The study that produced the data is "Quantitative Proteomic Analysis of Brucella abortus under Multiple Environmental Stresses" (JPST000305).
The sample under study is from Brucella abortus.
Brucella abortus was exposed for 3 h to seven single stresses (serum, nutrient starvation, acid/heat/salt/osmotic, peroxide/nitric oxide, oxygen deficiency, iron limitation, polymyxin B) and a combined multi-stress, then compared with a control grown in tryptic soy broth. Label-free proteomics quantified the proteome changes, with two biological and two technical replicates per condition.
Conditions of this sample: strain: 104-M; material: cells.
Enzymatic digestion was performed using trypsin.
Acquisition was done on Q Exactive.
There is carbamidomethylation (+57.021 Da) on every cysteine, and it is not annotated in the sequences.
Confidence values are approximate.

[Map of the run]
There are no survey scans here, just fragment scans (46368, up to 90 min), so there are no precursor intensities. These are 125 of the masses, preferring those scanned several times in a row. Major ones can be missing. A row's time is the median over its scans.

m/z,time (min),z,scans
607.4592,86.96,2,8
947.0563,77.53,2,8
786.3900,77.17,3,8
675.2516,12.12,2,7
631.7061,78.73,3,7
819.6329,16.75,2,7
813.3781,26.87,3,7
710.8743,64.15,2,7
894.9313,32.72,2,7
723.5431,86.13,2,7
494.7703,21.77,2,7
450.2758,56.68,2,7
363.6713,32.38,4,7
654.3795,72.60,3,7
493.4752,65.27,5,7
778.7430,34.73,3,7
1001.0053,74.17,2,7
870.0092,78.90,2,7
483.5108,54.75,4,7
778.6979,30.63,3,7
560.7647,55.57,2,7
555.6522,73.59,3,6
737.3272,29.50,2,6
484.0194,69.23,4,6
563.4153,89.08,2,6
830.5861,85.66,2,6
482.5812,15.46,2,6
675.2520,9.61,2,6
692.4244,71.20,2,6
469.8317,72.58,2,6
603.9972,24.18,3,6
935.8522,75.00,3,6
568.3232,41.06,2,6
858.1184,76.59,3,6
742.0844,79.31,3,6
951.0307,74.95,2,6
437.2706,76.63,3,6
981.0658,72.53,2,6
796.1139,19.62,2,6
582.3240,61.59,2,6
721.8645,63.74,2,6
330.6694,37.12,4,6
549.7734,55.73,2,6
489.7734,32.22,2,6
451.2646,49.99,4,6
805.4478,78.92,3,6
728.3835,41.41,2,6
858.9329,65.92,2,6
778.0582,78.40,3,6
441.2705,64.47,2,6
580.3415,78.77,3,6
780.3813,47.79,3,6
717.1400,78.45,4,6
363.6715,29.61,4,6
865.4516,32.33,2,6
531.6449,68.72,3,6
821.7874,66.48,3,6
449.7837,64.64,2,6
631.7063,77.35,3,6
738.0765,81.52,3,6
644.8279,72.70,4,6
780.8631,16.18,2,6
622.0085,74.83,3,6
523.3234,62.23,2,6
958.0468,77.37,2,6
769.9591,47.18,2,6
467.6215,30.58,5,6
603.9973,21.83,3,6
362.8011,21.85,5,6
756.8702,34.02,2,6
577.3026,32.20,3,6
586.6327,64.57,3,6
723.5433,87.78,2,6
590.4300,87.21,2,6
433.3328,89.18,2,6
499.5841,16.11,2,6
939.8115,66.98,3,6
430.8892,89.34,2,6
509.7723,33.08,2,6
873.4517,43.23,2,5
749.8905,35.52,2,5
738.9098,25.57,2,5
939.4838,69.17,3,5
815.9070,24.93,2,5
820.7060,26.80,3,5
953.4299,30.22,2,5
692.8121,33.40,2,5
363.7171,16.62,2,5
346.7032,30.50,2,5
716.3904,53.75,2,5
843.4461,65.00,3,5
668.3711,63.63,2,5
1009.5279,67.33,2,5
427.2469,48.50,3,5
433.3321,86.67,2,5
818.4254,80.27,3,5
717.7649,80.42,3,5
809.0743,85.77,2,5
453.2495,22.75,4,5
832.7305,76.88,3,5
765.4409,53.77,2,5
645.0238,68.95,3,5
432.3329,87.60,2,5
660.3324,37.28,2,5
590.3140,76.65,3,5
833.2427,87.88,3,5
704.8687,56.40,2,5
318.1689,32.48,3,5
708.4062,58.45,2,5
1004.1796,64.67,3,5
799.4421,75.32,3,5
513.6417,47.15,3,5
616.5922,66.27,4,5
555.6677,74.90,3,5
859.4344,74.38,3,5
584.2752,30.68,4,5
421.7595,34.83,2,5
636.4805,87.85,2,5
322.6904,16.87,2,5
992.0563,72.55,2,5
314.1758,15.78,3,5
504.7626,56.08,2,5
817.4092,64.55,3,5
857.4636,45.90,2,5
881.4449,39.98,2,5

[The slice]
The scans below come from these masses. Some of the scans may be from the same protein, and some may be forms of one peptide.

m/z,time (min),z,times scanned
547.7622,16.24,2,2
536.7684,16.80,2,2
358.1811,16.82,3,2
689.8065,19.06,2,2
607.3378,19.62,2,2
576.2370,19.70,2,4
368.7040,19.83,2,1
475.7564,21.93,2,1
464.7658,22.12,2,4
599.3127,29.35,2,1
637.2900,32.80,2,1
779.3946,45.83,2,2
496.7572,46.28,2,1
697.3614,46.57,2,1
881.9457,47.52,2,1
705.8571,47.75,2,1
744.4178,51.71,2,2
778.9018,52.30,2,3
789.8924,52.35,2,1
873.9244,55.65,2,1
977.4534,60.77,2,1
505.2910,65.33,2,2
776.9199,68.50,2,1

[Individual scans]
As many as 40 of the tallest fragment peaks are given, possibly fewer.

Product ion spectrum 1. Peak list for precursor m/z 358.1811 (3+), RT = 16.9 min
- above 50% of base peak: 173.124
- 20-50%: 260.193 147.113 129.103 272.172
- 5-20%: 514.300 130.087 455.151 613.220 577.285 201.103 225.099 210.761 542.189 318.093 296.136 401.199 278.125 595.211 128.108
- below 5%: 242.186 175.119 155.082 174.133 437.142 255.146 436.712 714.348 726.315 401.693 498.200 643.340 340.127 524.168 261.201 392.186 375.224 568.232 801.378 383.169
Best candidate: SLASHSDDLK (prob. 99%)
From: DUF883 domain-containing protein (BruAb1_1188, Q57CV8)
Identified fragments: 260.193 y(2)+; 147.113 y(1)+; 129.103 y(1)-H2O+; 130.087 y(1)-NH3+; 455.151 internal-HSDD; 577.285 y(5)+; 318.093 internal-SDD; 296.136 internal-ASH; 278.125 internal-ASH-H2O; 242.186 y(2)-H2O+; 436.712 y(8)++; 714.348 y(6)+; 340.127 internal-HSD; 392.186 y(7)-H2O++; 375.224 y(3)+; 801.378 y(7)+; 383.169 internal-ASHS

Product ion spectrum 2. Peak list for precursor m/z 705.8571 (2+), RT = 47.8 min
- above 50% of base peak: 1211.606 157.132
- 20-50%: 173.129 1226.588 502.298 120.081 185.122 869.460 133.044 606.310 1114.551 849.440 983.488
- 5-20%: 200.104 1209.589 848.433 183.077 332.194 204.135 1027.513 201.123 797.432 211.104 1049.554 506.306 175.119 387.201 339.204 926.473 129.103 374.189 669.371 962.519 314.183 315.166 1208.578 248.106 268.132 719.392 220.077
Best candidate: ALGGENYGFGLQGK (prob. 90%)
From: Putative binding protein BruAb2_0484 (BruAb2_0484, Q578M8)
Identified fragments: 157.132 a(2)+; 1226.588 y(12)+; 502.298 y(5)+; 120.081 immonium F; 869.460 y(8)+; 983.488 y(9)+; 332.194 y(3)+; 204.135 y(2)+; 129.103 y(1)-H2O+; 314.183 y(3)-H2O+; 315.166 y(3)-NH3+; 1208.578 y(12)-H2O+

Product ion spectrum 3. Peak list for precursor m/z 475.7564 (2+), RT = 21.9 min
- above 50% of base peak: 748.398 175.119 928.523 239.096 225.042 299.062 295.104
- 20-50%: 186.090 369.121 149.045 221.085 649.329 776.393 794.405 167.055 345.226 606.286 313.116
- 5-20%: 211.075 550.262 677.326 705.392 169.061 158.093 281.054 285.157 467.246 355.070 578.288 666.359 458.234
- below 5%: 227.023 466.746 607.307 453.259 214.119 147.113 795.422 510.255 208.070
Best candidate: GQVVAEAVR, carrying a sodium ion in place of a proton (+21.982 Da) at an undetermined site (prob. 90%)
From: DUF883 domain-containing protein (BruAb1_1188, Q57CV8)
Identified fragments: 748.398 y(7)-NH3+; 175.119 y(1)+; 186.090 b(2)+; 649.329 y(6)-NH3+; 776.393 b(8)+; 345.226 y(3)+; 606.286 b(6)+; 550.262 y(5)-NH3+; 677.326 b(7)+; 169.061 b(2)-NH3+; 158.093 a(2)+; 285.157 b(3)+; 467.246 prec-NH3++; 666.359 y(6)+; 466.746 prec-H2O++

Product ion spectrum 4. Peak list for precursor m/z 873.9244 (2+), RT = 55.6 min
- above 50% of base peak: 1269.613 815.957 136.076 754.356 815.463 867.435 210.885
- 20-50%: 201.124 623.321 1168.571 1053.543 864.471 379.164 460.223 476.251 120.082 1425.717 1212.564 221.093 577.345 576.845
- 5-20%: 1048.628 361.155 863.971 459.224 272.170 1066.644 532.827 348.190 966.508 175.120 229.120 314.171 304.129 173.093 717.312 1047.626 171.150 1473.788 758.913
Best candidate: GTYGVTDSVIMFQNSK (prob. 98%)
From: Putative binding protein BruAb2_0484 (BruAb2_0484, Q578M8)
Identified fragments: 1269.613 y(11)+; 136.076 immonium Y; 754.356 y(6)+; 867.435 y(7)+; 201.124 internal-VT; 623.321 y(5)+; 1168.571 y(10)+; 1053.543 y(9)+; 379.164 b(4)+; 460.223 b(5)-H2O+; 476.251 y(4)+; 120.082 immonium F; 1425.717 y(13)+; 221.093 internal-YG; 361.155 b(4)-H2O+; 459.224 y(4)-NH3+; 348.190 y(3)+; 966.508 y(8)+; 304.129 b(3)-H2O+

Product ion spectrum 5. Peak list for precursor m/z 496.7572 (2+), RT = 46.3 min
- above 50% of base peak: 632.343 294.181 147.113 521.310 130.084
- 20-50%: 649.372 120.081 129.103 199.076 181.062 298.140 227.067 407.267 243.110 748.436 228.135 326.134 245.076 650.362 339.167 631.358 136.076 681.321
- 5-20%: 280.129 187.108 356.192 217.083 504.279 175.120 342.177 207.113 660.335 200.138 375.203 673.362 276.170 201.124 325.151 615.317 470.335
Best candidate: EDVQNLFK (prob. 99%)
From: Putative binding protein BruAb2_0484 (BruAb2_0484, Q578M8)
Identified fragments: 632.343 y(5)-NH3+; 294.181 y(2)+; 147.113 y(1)+; 521.310 y(4)+; 130.084 y(1)-NH3+; 649.372 y(5)+; 120.081 immonium F; 129.103 y(1)-H2O+; 227.067 b(2)-H2O+; 407.267 y(3)+; 243.110 internal-QN; 748.436 y(6)+; 228.135 internal-VQ; 326.134 b(3)-H2O+; 245.076 b(2)+; 681.321 b(6)-H2O+; 356.192 internal-QNL; 217.083 a(2)+; 504.279 y(4)-NH3+; 342.177 internal-VQN; 200.138 internal-VQ-CO; 375.203 internal-NLF; 276.170 y(2)-H2O+

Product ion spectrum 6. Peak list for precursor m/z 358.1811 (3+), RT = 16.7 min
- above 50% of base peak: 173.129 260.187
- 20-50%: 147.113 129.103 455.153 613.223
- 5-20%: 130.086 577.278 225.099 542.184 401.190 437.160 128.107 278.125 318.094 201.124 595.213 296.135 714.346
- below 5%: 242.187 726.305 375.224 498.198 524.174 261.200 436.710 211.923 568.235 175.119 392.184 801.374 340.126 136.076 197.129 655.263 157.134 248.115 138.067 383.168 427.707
The same precursor as scan 1 and at about the same time. The peaks in common include scan 1's y(1)+, y(3)+, y(5)+, y(6)+, y(7)+ and y(8)++.
Best candidate: SLASHSDDLK (prob. 99%)
From: DUF883 domain-containing protein (BruAb1_1188, Q57CV8)
Identified fragments: 173.129 a(2)+; 147.113 y(1)+; 129.103 y(1)-H2O+; 455.153 internal-HSDD; 130.086 y(1)-NH3+; 577.278 y(5)+; 225.099 internal-SH; 401.190 y(7)++; 278.125 internal-ASH-H2O; 318.094 internal-SDD; 201.124 b(2)+; 296.135 internal-ASH; 714.346 y(6)+; 242.187 y(2)-H2O+; 375.224 y(3)+; 436.710 y(8)++; 392.184 y(7)-H2O++; 801.374 y(7)+; 340.126 internal-HSD; 383.168 internal-ASHS; 427.707 y(8)-H2O++

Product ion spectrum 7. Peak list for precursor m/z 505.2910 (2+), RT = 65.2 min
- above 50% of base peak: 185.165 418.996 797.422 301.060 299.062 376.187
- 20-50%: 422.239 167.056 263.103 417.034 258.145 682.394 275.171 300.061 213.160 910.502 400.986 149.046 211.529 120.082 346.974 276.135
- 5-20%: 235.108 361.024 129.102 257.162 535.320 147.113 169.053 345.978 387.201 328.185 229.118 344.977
Best candidate: VLDFLFQK (prob. 99%)
From: Putative binding protein BruAb2_0484 (BruAb2_0484, Q578M8)
Identified fragments: 185.165 a(2)+; 797.422 y(6)+; 376.187 internal-LDF; 422.239 y(3)+; 258.145 y(2)-NH3+; 682.394 y(5)+; 275.171 y(2)+; 213.160 b(2)+; 910.502 y(7)+; 120.082 immonium F; 129.102 y(1)-H2O+; 257.162 y(2)-H2O+; 535.320 y(4)+; 147.113 y(1)+; 328.185 b(3)+

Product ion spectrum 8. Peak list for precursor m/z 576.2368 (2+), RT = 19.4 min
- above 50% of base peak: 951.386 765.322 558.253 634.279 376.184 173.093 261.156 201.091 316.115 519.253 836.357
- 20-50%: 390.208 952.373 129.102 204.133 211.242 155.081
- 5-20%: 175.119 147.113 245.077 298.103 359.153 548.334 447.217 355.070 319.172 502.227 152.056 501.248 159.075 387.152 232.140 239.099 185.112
Best candidate: AEDAMDEASGR (prob. 99%)
From: DUF883 domain-containing protein (BruAb1_1188, Q57CV8)
Identified fragments: 951.386 y(9)+; 765.322 y(7)+; 634.279 y(6)+; 173.093 a(2)+; 201.091 b(2)+; 316.115 b(3)+; 519.253 y(5)+; 836.357 y(8)+; 390.208 y(4)+; 175.119 y(1)+; 245.077 internal-ED; 298.103 b(3)-H2O+; 319.172 y(3)+; 502.227 y(5)-NH3+; 501.248 y(5)-H2O+; 159.075 internal-AS; 387.152 b(4)+; 232.140 y(2)+

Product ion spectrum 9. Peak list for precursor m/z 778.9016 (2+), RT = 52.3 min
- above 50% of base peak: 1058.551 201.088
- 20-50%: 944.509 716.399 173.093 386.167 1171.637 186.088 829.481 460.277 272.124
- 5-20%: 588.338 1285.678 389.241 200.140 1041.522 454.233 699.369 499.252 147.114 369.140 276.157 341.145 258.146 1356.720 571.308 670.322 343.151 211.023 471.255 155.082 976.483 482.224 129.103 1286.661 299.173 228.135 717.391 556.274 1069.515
Best candidate: AEANINDIQQALEK (prob. 99%)
From: DUF883 domain-containing protein (BruAb1_1188, Q57CV8)
Identified fragments: 1058.551 y(9)+; 201.088 b(2)+; 944.509 y(8)+; 716.399 y(6)+; 173.093 a(2)+; 386.167 b(4)+; 1171.637 y(10)+; 186.088 internal-AN; 829.481 y(7)+; 460.277 y(4)+; 272.124 b(3)+; 588.338 y(5)+; 1285.678 y(11)+; 389.241 y(3)+; 200.140 internal-NI-CO; 1041.522 y(9)-NH3+; 699.369 y(6)-NH3+; 499.252 b(5)+; 147.114 y(1)+; 369.140 b(4)-NH3+; 276.157 y(2)+; 258.146 y(2)-H2O+; 1356.720 y(12)+; 571.308 y(5)-NH3+; 471.255 a(5)+; 482.224 b(5)-NH3+; 129.103 y(1)-H2O+; 299.173 internal-ANI; 228.135 internal-NI

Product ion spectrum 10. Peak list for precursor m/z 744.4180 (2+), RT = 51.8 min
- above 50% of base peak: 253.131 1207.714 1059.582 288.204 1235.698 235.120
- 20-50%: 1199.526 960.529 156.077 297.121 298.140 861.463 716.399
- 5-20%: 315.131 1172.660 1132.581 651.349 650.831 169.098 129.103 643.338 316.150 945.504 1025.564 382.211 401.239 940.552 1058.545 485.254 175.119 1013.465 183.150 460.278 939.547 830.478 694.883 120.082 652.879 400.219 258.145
Best candidate: no reliable match

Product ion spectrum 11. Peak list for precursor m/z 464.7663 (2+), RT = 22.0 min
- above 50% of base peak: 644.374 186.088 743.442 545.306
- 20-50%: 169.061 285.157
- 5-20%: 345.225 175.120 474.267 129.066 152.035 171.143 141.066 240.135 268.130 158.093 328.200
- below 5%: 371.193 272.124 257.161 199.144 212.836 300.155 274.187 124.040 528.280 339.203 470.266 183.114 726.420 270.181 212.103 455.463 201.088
Against scan 3, the neutral mass is about 21.98 Da lighter. Shared peaks include scan 3's b(2)+, b(3)+, y(1)+ and y(3)+. Moved by the same mass: that scan's y(6)+ to 644.374.
Best candidate: GQVVAEAVR (prob. 99%)
From: DUF883 domain-containing protein (BruAb1_1188, Q57CV8)
Identified fragments: 644.374 y(6)+; 186.088 b(2)+; 743.442 y(7)+; 545.306 y(5)+; 169.061 b(2)-NH3+; 285.157 b(3)+; 345.225 y(3)+; 175.120 y(1)+; 474.267 y(4)+; 268.130 b(3)-NH3+; 158.093 a(2)+; 328.200 y(3)-NH3+; 371.193 internal-VAEA; 272.124 internal-AEA; 257.161 a(3)+; 199.144 internal-VV; 300.155 internal-VAE; 274.187 y(2)+; 528.280 y(5)-NH3+; 726.420 y(7)-NH3+; 270.181 internal-VVA; 201.088 internal-AE

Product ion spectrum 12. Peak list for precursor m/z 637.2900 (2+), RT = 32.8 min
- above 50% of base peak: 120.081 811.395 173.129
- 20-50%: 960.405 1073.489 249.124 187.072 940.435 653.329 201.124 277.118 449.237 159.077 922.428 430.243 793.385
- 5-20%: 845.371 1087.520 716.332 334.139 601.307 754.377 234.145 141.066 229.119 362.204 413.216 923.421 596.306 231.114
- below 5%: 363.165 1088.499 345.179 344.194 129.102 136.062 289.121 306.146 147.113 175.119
Best candidate: GEFEGTGFSQSK (prob. 99%)
From: Outer membrane protein, hypothetical (BruAb1_0116, F8WJU4)
Identified fragments: 120.081 immonium F; 811.395 y(8)+; 249.124 internal-EF-CO; 187.072 b(2)+; 940.435 y(9)+; 653.329 y(6)+; 277.118 internal-EF; 449.237 y(4)+; 159.077 a(2)+; 922.428 y(9)-H2O+; 793.385 y(8)-H2O+; 1087.520 y(10)+; 334.139 b(3)+; 754.377 y(7)+; 234.145 y(2)+; 362.204 y(3)+; 923.421 y(9)-NH3+; 596.306 y(5)+; 363.165 internal-FSQ; 345.179 y(3)-NH3+; 344.194 y(3)-H2O+; 129.102 y(1)-H2O+; 306.146 a(3)+; 147.113 y(1)+

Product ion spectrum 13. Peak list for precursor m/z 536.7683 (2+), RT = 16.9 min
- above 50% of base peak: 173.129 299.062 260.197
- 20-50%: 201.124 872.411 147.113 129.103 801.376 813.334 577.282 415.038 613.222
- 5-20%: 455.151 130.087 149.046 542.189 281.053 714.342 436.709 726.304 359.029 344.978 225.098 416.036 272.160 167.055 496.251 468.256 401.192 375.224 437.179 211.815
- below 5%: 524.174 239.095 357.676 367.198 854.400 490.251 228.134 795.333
Same neutral mass as scan 1, in a different charge state and at about the same time. The peaks in common include that scan's y(1)+, y(2)+, y(3)+, y(5)+, y(6)+, y(7)+ and y(8)++.
Best candidate: SLASHSDDLK (prob. 99%)
From: DUF883 domain-containing protein (BruAb1_1188, Q57CV8)
Identified fragments: 173.129 a(2)+; 260.197 y(2)+; 201.124 b(2)+; 872.411 y(8)+; 147.113 y(1)+; 129.103 y(1)-H2O+; 801.376 y(7)+; 813.334 b(8)+; 577.282 y(5)+; 455.151 internal-HSDD; 130.087 y(1)-NH3+; 714.342 y(6)+; 436.709 y(8)++; 225.098 internal-SH; 272.160 b(3)+; 496.251 b(5)+; 468.256 a(5)+; 401.192 y(7)++; 375.224 y(3)+; 357.676 y(6)++; 854.400 y(8)-H2O+; 490.251 y(4)+; 795.333 b(8)-H2O+

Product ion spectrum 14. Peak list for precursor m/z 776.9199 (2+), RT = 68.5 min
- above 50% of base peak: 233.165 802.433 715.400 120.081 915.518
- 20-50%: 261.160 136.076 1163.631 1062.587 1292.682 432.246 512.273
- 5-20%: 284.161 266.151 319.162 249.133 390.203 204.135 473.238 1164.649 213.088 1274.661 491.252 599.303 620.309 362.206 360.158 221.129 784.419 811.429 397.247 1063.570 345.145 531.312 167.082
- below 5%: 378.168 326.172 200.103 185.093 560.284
Best candidate: FIETFLSPSVLDGK (prob. 99%)
From: Putative binding protein BruAb2_0484 (BruAb2_0484, Q578M8)
Identified fragments: 233.165 a(2)+; 802.433 y(8)+; 715.400 y(7)+; 120.081 immonium F; 915.518 y(9)+; 261.160 b(2)+; 1163.631 y(11)+; 1062.587 y(10)+; 1292.682 y(12)+; 432.246 y(4)+; 512.273 internal-PSVLD; 284.161 internal-PSV; 266.151 internal-PSV-H2O; 319.162 y(3)+; 390.203 b(3)+; 204.135 y(2)+; 473.238 b(4)-H2O+; 1274.661 y(12)-H2O+; 491.252 b(4)+; 620.309 b(5)-H2O+; 362.206 a(3)+; 360.158 internal-ETF-H2O; 784.419 y(8)-H2O+; 397.247 internal-PSVL; 531.312 y(5)+; 167.082 internal-SP-H2O; 378.168 internal-ETF; 185.093 internal-SP

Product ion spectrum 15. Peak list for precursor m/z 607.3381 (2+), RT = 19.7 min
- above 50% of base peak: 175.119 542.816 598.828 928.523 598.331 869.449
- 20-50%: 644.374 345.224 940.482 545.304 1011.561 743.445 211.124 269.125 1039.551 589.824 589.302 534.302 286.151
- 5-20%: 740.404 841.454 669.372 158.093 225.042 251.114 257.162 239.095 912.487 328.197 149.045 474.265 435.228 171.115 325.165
Compared with scan 11, this peptide measures about 285.14 Da heavier. Recurring here: that scan's y(1)+, y(3)+, y(4)+, y(5)+, y(6)+ and y(7)+.
Best candidate: ERGQVVAEAVR (prob. 99%)
From: DUF883 domain-containing protein (BruAb1_1188, Q57CV8)
Identified fragments: 175.119 y(1)+; 542.816 y(10)++; 598.828 prec-NH3++; 928.523 y(9)+; 598.331 prec-H2O++; 869.449 b(8)+; 644.374 y(6)+; 345.224 y(3)+; 940.482 b(9)+; 545.304 y(5)+; 1011.561 a(10)+; 743.445 y(7)+; 269.125 b(2)-NH3+; 1039.551 b(10)+; 534.302 y(10)-NH3++; 286.151 b(2)+; 740.404 b(7)+; 841.454 a(8)+; 669.372 b(6)+; 158.093 y(1)-NH3+; 257.162 y(2)-NH3+; 912.487 a(9)+; 328.197 y(3)-NH3+; 474.265 y(4)+; 435.228 b(8)++; 171.115 internal-VA; 325.165 b(3)-H2O+

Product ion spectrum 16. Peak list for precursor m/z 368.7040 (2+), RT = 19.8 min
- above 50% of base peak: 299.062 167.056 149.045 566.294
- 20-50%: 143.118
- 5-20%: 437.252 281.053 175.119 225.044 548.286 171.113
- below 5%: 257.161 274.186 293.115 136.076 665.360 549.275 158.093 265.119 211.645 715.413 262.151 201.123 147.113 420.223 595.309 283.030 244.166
Best candidate: unassigned

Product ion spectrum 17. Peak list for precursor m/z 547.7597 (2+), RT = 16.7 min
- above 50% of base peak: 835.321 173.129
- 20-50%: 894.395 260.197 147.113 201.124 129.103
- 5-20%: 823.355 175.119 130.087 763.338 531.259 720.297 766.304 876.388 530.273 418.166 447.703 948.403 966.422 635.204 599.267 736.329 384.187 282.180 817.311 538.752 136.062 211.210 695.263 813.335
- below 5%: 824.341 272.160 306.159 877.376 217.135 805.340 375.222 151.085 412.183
Against scan 13, the neutral mass is about 21.98 Da heavier. Shared peaks include that scan's b(2)+, b(3)+, y(1)+, y(2)+ and y(3)+. Shifted by that mass, divided by the ion's charge: that scan's b(8)+ to 835.321, y(5)+ to 599.267, y(6)+ to 736.329, y(7)+ to 823.355, y(7)++ to 412.183.
Best candidate: SLASHSDDLK, carrying a sodium ion in place of a proton (+21.982 Da) at an undetermined site (prob. 90%)
From: DUF883 domain-containing protein (BruAb1_1188, Q57CV8)
Identified fragments: 835.321 b(8)+; 173.129 a(2)+; 894.395 y(8)+; 260.197 y(2)+; 147.113 y(1)+; 201.124 b(2)+; 129.103 y(1)-H2O+; 823.355 y(7)+; 130.087 y(1)-NH3+; 720.297 b(7)+; 876.388 y(8)-H2O+; 418.166 b(8)++; 447.703 y(8)++; 948.403 b(9)+; 599.267 y(5)+; 736.329 y(6)+; 817.311 b(8)-H2O+; 538.752 prec-H2O++; 272.160 b(3)+; 877.376 y(8)-NH3+; 805.340 y(7)-H2O+; 375.222 y(3)+; 412.183 y(7)++

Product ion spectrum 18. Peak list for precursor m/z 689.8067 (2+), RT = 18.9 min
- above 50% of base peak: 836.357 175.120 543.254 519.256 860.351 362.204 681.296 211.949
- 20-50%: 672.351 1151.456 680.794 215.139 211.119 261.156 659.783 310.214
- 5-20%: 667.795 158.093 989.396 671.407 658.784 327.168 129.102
Against scan 8, this peptide measures about 227.14 Da heavier. Recurring here: scan 8's y(1)+, y(5)+ and y(8)+. Shifted by that mass: that scan's b(3)+ to 543.254 (b(5)+ here).
Best candidate: ARAEDAMDEASGR (prob. 90%)
From: DUF883 domain-containing protein (BruAb1_1188, Q57CV8)
Identified fragments: 836.357 y(8)+; 175.120 y(1)+; 543.254 b(5)+; 519.256 y(5)+; 860.351 b(8)+; 681.296 prec-NH3++; 1151.456 y(11)+; 680.794 prec-H2O++; 211.119 b(2)-NH3+; 158.093 y(1)-NH3+; 989.396 b(9)+

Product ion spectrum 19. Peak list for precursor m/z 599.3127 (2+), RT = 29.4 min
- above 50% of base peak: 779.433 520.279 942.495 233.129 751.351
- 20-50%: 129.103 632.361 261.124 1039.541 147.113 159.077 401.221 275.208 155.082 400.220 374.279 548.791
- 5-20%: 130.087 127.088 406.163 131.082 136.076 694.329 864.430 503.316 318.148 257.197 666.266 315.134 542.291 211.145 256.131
Best candidate: TGPYFEEVKK (prob. 99%)
From: Putative binding protein BruAb2_0484 (BruAb2_0484, Q578M8)
Identified fragments: 779.433 y(6)+; 520.279 y(8)++; 942.495 y(7)+; 233.129 internal-PY-CO; 129.103 y(1)-H2O+; 632.361 y(5)+; 261.124 internal-PY; 1039.541 y(8)+; 147.113 y(1)+; 159.077 b(2)+; 275.208 y(2)+; 155.082 internal-GP; 374.279 y(3)+; 548.791 y(9)++; 130.087 y(1)-NH3+; 127.088 internal-GP-CO; 406.163 internal-FEE; 131.082 a(2)+; 136.076 immonium Y; 503.316 y(4)+; 318.148 internal-GPY; 257.197 y(2)-H2O+; 256.131 b(3)+

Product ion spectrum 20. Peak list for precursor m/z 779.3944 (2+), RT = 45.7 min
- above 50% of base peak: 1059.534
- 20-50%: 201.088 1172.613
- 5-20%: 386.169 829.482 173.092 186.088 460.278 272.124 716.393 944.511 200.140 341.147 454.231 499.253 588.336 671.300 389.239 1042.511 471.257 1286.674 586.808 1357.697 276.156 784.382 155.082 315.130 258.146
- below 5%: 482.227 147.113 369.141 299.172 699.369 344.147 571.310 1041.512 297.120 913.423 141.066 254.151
Relative to scan 9, this peptide measures about 0.99 Da heavier. The peaks in common include scan 9's y(1)+, y(2)+, y(3)+, y(4)+, y(5)+, y(6)+, y(7)+ and y(8)+. Moved by the same mass: scan 9's y(9)+ to 1059.534, y(10)+ to 1172.613, y(11)+ to 1286.674, y(12)+ to 1357.697.
Best candidate: AEANIN[Deamidated]DIQQALEK (prob. 98%)
From: DUF883 domain-containing protein (BruAb1_1188, Q57CV8)
Identified fragments: 1059.534 y(9)+; 201.088 b(2)+; 1172.613 y(10)+; 386.169 b(4)+; 829.482 y(7)+; 173.092 a(2)+; 186.088 internal-AN; 460.278 y(4)+; 272.124 b(3)+; 716.393 y(6)+; 944.511 y(8)+; 499.253 b(5)+; 588.336 y(5)+; 389.239 y(3)+; 1042.511 y(9)-NH3+; 471.257 a(5)+; 1286.674 y(11)+; 586.808 y(10)++; 1357.697 y(12)+; 276.156 y(2)+; 315.130 internal-EAN; 258.146 y(2)-H2O+; 482.227 b(5)-NH3+; 147.113 y(1)+; 369.141 b(4)-NH3+; 299.172 internal-ANI; 699.369 y(6)-NH3+; 344.147 internal-IN[Deamidated]D; 571.310 y(5)-NH3+; 297.120 internal-EAN-H2O

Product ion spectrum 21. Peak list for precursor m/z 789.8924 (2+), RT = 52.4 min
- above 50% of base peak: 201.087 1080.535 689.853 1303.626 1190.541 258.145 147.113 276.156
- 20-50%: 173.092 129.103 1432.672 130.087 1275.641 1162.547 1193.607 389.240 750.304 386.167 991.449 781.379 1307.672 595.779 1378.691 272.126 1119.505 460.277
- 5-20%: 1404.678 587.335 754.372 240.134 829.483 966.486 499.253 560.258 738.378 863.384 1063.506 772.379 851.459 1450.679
Against scan 9, this peptide measures about 21.98 Da heavier. Shared peaks include that scan's b(3)+, b(4)+, b(5)+, y(1)+, y(2)+, y(3)+, y(4)+ and y(7)+. Moved by the same mass: that scan's y(8)+ to 966.486, y(9)+ to 1080.535, y(10)+ to 1193.607, y(11)+ to 1307.672, y(12)+ to 1378.691.
Best candidate: AEANINDIQQALEK and a sodium ion in place of a proton (+21.982 Da), position not fixed by the fragments (prob. 90%)
From: DUF883 domain-containing protein (BruAb1_1188, Q57CV8)
Identified fragments: 201.087 b(2)+; 1080.535 y(9)+; 689.853 y(12)++; 1303.626 b(12)+; 1190.541 b(11)+; 258.145 y(2)-H2O+; 147.113 y(1)+; 276.156 y(2)+; 173.092 a(2)+; 129.103 y(1)-H2O+; 1432.672 b(13)+; 130.087 y(1)-NH3+; 1275.641 a(12)+; 1162.547 a(11)+; 1193.607 y(10)+; 389.240 y(3)+; 750.304 b(7)+; 386.167 b(4)+; 991.449 b(9)+; 781.379 prec-NH3++; 1307.672 y(11)+; 1378.691 y(12)+; 272.126 b(3)+; 1119.505 b(10)+; 460.277 y(4)+; 1404.678 a(13)+; 754.372 y(13)++; 829.483 y(7)+; 966.486 y(8)+; 499.253 b(5)+; 863.384 b(8)+; 1063.506 y(9)-NH3+

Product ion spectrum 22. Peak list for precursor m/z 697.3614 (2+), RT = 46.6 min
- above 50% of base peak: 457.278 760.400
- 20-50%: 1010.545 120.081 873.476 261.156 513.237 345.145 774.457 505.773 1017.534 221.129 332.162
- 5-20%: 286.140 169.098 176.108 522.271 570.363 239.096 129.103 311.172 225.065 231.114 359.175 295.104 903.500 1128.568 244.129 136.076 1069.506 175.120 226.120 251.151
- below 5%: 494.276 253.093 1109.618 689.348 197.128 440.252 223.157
Best candidate: FTQNEGFLPVNK (prob. 99%)
From: Putative binding protein BruAb2_0484 (BruAb2_0484, Q578M8)
Identified fragments: 457.278 y(4)+; 120.081 immonium F; 261.156 y(2)+; 774.457 y(7)+; 1017.534 y(9)+; 221.129 a(2)+; 570.363 y(5)+; 129.103 y(1)-H2O+; 311.172 internal-PVN; 231.114 b(2)-H2O+; 359.175 b(3)-H2O+; 903.500 y(8)+; 1128.568 y(10)-NH3+; 244.129 y(2)-NH3+; 197.128 internal-PV; 440.252 y(4)-NH3+
Likely also present: DGLVHISQLAADR [z=2] - 175.120 y(1)+; 286.140 b(3)+; 522.271 b(5)+; 760.400 y(7)+; 873.476 y(8)+; 1010.545 y(9)+

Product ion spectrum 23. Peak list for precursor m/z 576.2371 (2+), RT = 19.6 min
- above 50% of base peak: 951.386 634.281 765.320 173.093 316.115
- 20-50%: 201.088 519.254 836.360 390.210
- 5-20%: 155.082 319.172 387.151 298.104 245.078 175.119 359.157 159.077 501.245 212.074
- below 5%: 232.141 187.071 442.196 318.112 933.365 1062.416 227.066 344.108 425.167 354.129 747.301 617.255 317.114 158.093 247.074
The same precursor as scan 8 and at about the same time. Shared peaks include that scan's y(2)+, y(3)+, y(4)+, y(5)+, y(6)+, y(7)+, y(8)+ and y(9)+.
Best candidate: AEDAMDEASGR (prob. 99%)
From: DUF883 domain-containing protein (BruAb1_1188, Q57CV8)
Identified fragments: 951.386 y(9)+; 634.281 y(6)+; 765.320 y(7)+; 173.093 a(2)+; 316.115 b(3)+; 201.088 b(2)+; 519.254 y(5)+; 836.360 y(8)+; 390.210 y(4)+; 319.172 y(3)+; 387.151 b(4)+; 298.104 b(3)-H2O+; 245.078 internal-ED; 175.119 y(1)+; 359.157 a(4)+; 159.077 internal-AS; 501.245 y(5)-H2O+; 232.141 y(2)+; 187.071 internal-DA; 318.112 internal-DAM; 1062.416 y(10)-H2O+; 227.066 internal-ED-H2O; 617.255 y(6)-NH3+; 158.093 y(1)-NH3+; 247.074 internal-MD

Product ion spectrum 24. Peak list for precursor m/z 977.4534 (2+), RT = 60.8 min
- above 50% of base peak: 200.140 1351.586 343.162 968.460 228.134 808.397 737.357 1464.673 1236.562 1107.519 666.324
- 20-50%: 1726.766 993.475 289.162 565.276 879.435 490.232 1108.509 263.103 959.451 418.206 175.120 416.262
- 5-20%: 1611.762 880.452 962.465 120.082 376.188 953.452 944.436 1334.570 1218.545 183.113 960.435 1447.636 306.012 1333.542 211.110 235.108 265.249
Best candidate: NIDFLDENNAAATFENR (prob. 99%)
From: Outer membrane protein, hypothetical (BruAb1_0116, F8WJU4)
Identified fragments: 200.140 a(2)+; 1351.586 y(12)+; 343.162 b(3)+; 228.134 b(2)+; 808.397 y(7)+; 737.357 y(6)+; 1464.673 y(13)+; 1236.562 y(11)+; 1107.519 y(10)+; 666.324 y(5)+; 1726.766 y(15)+; 993.475 y(9)+; 289.162 y(2)+; 565.276 y(4)+; 879.435 y(8)+; 490.232 b(4)+; 263.103 internal-DF; 418.206 y(3)+; 175.120 y(1)+; 120.082 immonium F; 376.188 internal-IDF; 1334.570 y(12)-NH3+; 1218.545 y(11)-H2O+; 1447.636 y(13)-NH3+; 211.110 b(2)-NH3+; 235.108 internal-DF-CO

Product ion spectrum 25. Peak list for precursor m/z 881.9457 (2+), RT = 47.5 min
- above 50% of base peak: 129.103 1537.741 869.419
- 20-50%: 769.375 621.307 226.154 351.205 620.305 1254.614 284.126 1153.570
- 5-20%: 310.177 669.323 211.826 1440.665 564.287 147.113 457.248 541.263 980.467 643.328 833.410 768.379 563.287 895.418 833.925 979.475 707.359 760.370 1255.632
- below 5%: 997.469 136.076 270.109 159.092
Best candidate: no peptide assigned

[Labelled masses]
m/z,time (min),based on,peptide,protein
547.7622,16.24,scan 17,"SLASHSDDLK, carrying a sodium ion in place of a proton (+21.982 Da) at an undetermined site",DUF883 domain-containing protein (Q57CV8)
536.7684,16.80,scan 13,SLASHSDDLK,DUF883 domain-containing protein (Q57CV8)
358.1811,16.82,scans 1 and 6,SLASHSDDLK,DUF883 domain-containing protein (Q57CV8)
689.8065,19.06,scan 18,ARAEDAMDEASGR,DUF883 domain-containing protein (Q57CV8)
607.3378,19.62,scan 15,ERGQVVAEAVR,DUF883 domain-containing protein (Q57CV8)
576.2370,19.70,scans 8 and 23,AEDAMDEASGR,DUF883 domain-containing protein (Q57CV8)
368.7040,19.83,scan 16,unlabelled,-
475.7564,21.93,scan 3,GQVVAEAVR + a sodium ion in place of a proton (+21.982 Da) (site open),DUF883 domain-containing protein (Q57CV8)
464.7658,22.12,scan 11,GQVVAEAVR,DUF883 domain-containing protein (Q57CV8)
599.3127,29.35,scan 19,TGPYFEEVKK,BruAb2_0484
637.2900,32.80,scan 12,GEFEGTGFSQSK,"Outer membrane protein, hypothetical (F8WJU4)"
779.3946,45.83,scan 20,AEANIN[Deamidated]DIQQALEK,DUF883 domain-containing protein (Q57CV8)
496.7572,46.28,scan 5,EDVQNLFK,BruAb2_0484
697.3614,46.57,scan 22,FTQNEGFLPVNK,BruAb2_0484
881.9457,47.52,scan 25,unlabelled,-
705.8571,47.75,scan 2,ALGGENYGFGLQGK,BruAb2_0484
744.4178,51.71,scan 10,unlabelled,-
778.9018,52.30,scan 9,AEANINDIQQALEK,DUF883 domain-containing protein (Q57CV8)
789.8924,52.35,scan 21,AEANINDIQQALEK + a sodium ion in place of a proton (+21.982 Da) (site open),DUF883 domain-containing protein (Q57CV8)
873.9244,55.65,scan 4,GTYGVTDSVIMFQNSK,BruAb2_0484
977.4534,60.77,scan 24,NIDFLDENNAAATFENR,"Outer membrane protein, hypothetical (F8WJU4)"
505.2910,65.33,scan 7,VLDFLFQK,BruAb2_0484
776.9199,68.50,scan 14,FIETFLSPSVLDGK,BruAb2_0484

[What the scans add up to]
- Scans 1, 3, 6, 8, 9, 11, 13, 15, 17, 18, 20, 21 and 23: 6 peptides of DUF883 domain-containing protein (BruAb1_1188, Q57CV8). These scans cover residues 2-15, 30-52 and 62-72 of its 104 residues.
- Scans 2, 4, 5, 7, 14, 19 and 22: 7 peptides of Putative binding protein BruAb2_0484 (BruAb2_0484, Q578M8). These scans cover residues 39-48, 117-130, 174-187, 246-253, 293-308, 316-323 and 329-340 of its 411 residues.
- Scans 12 and 24: 2 peptides of Outer membrane protein, hypothetical (BruAb1_0116, F8WJU4). These scans cover residues 107-123 and 158-169 of its 228 residues.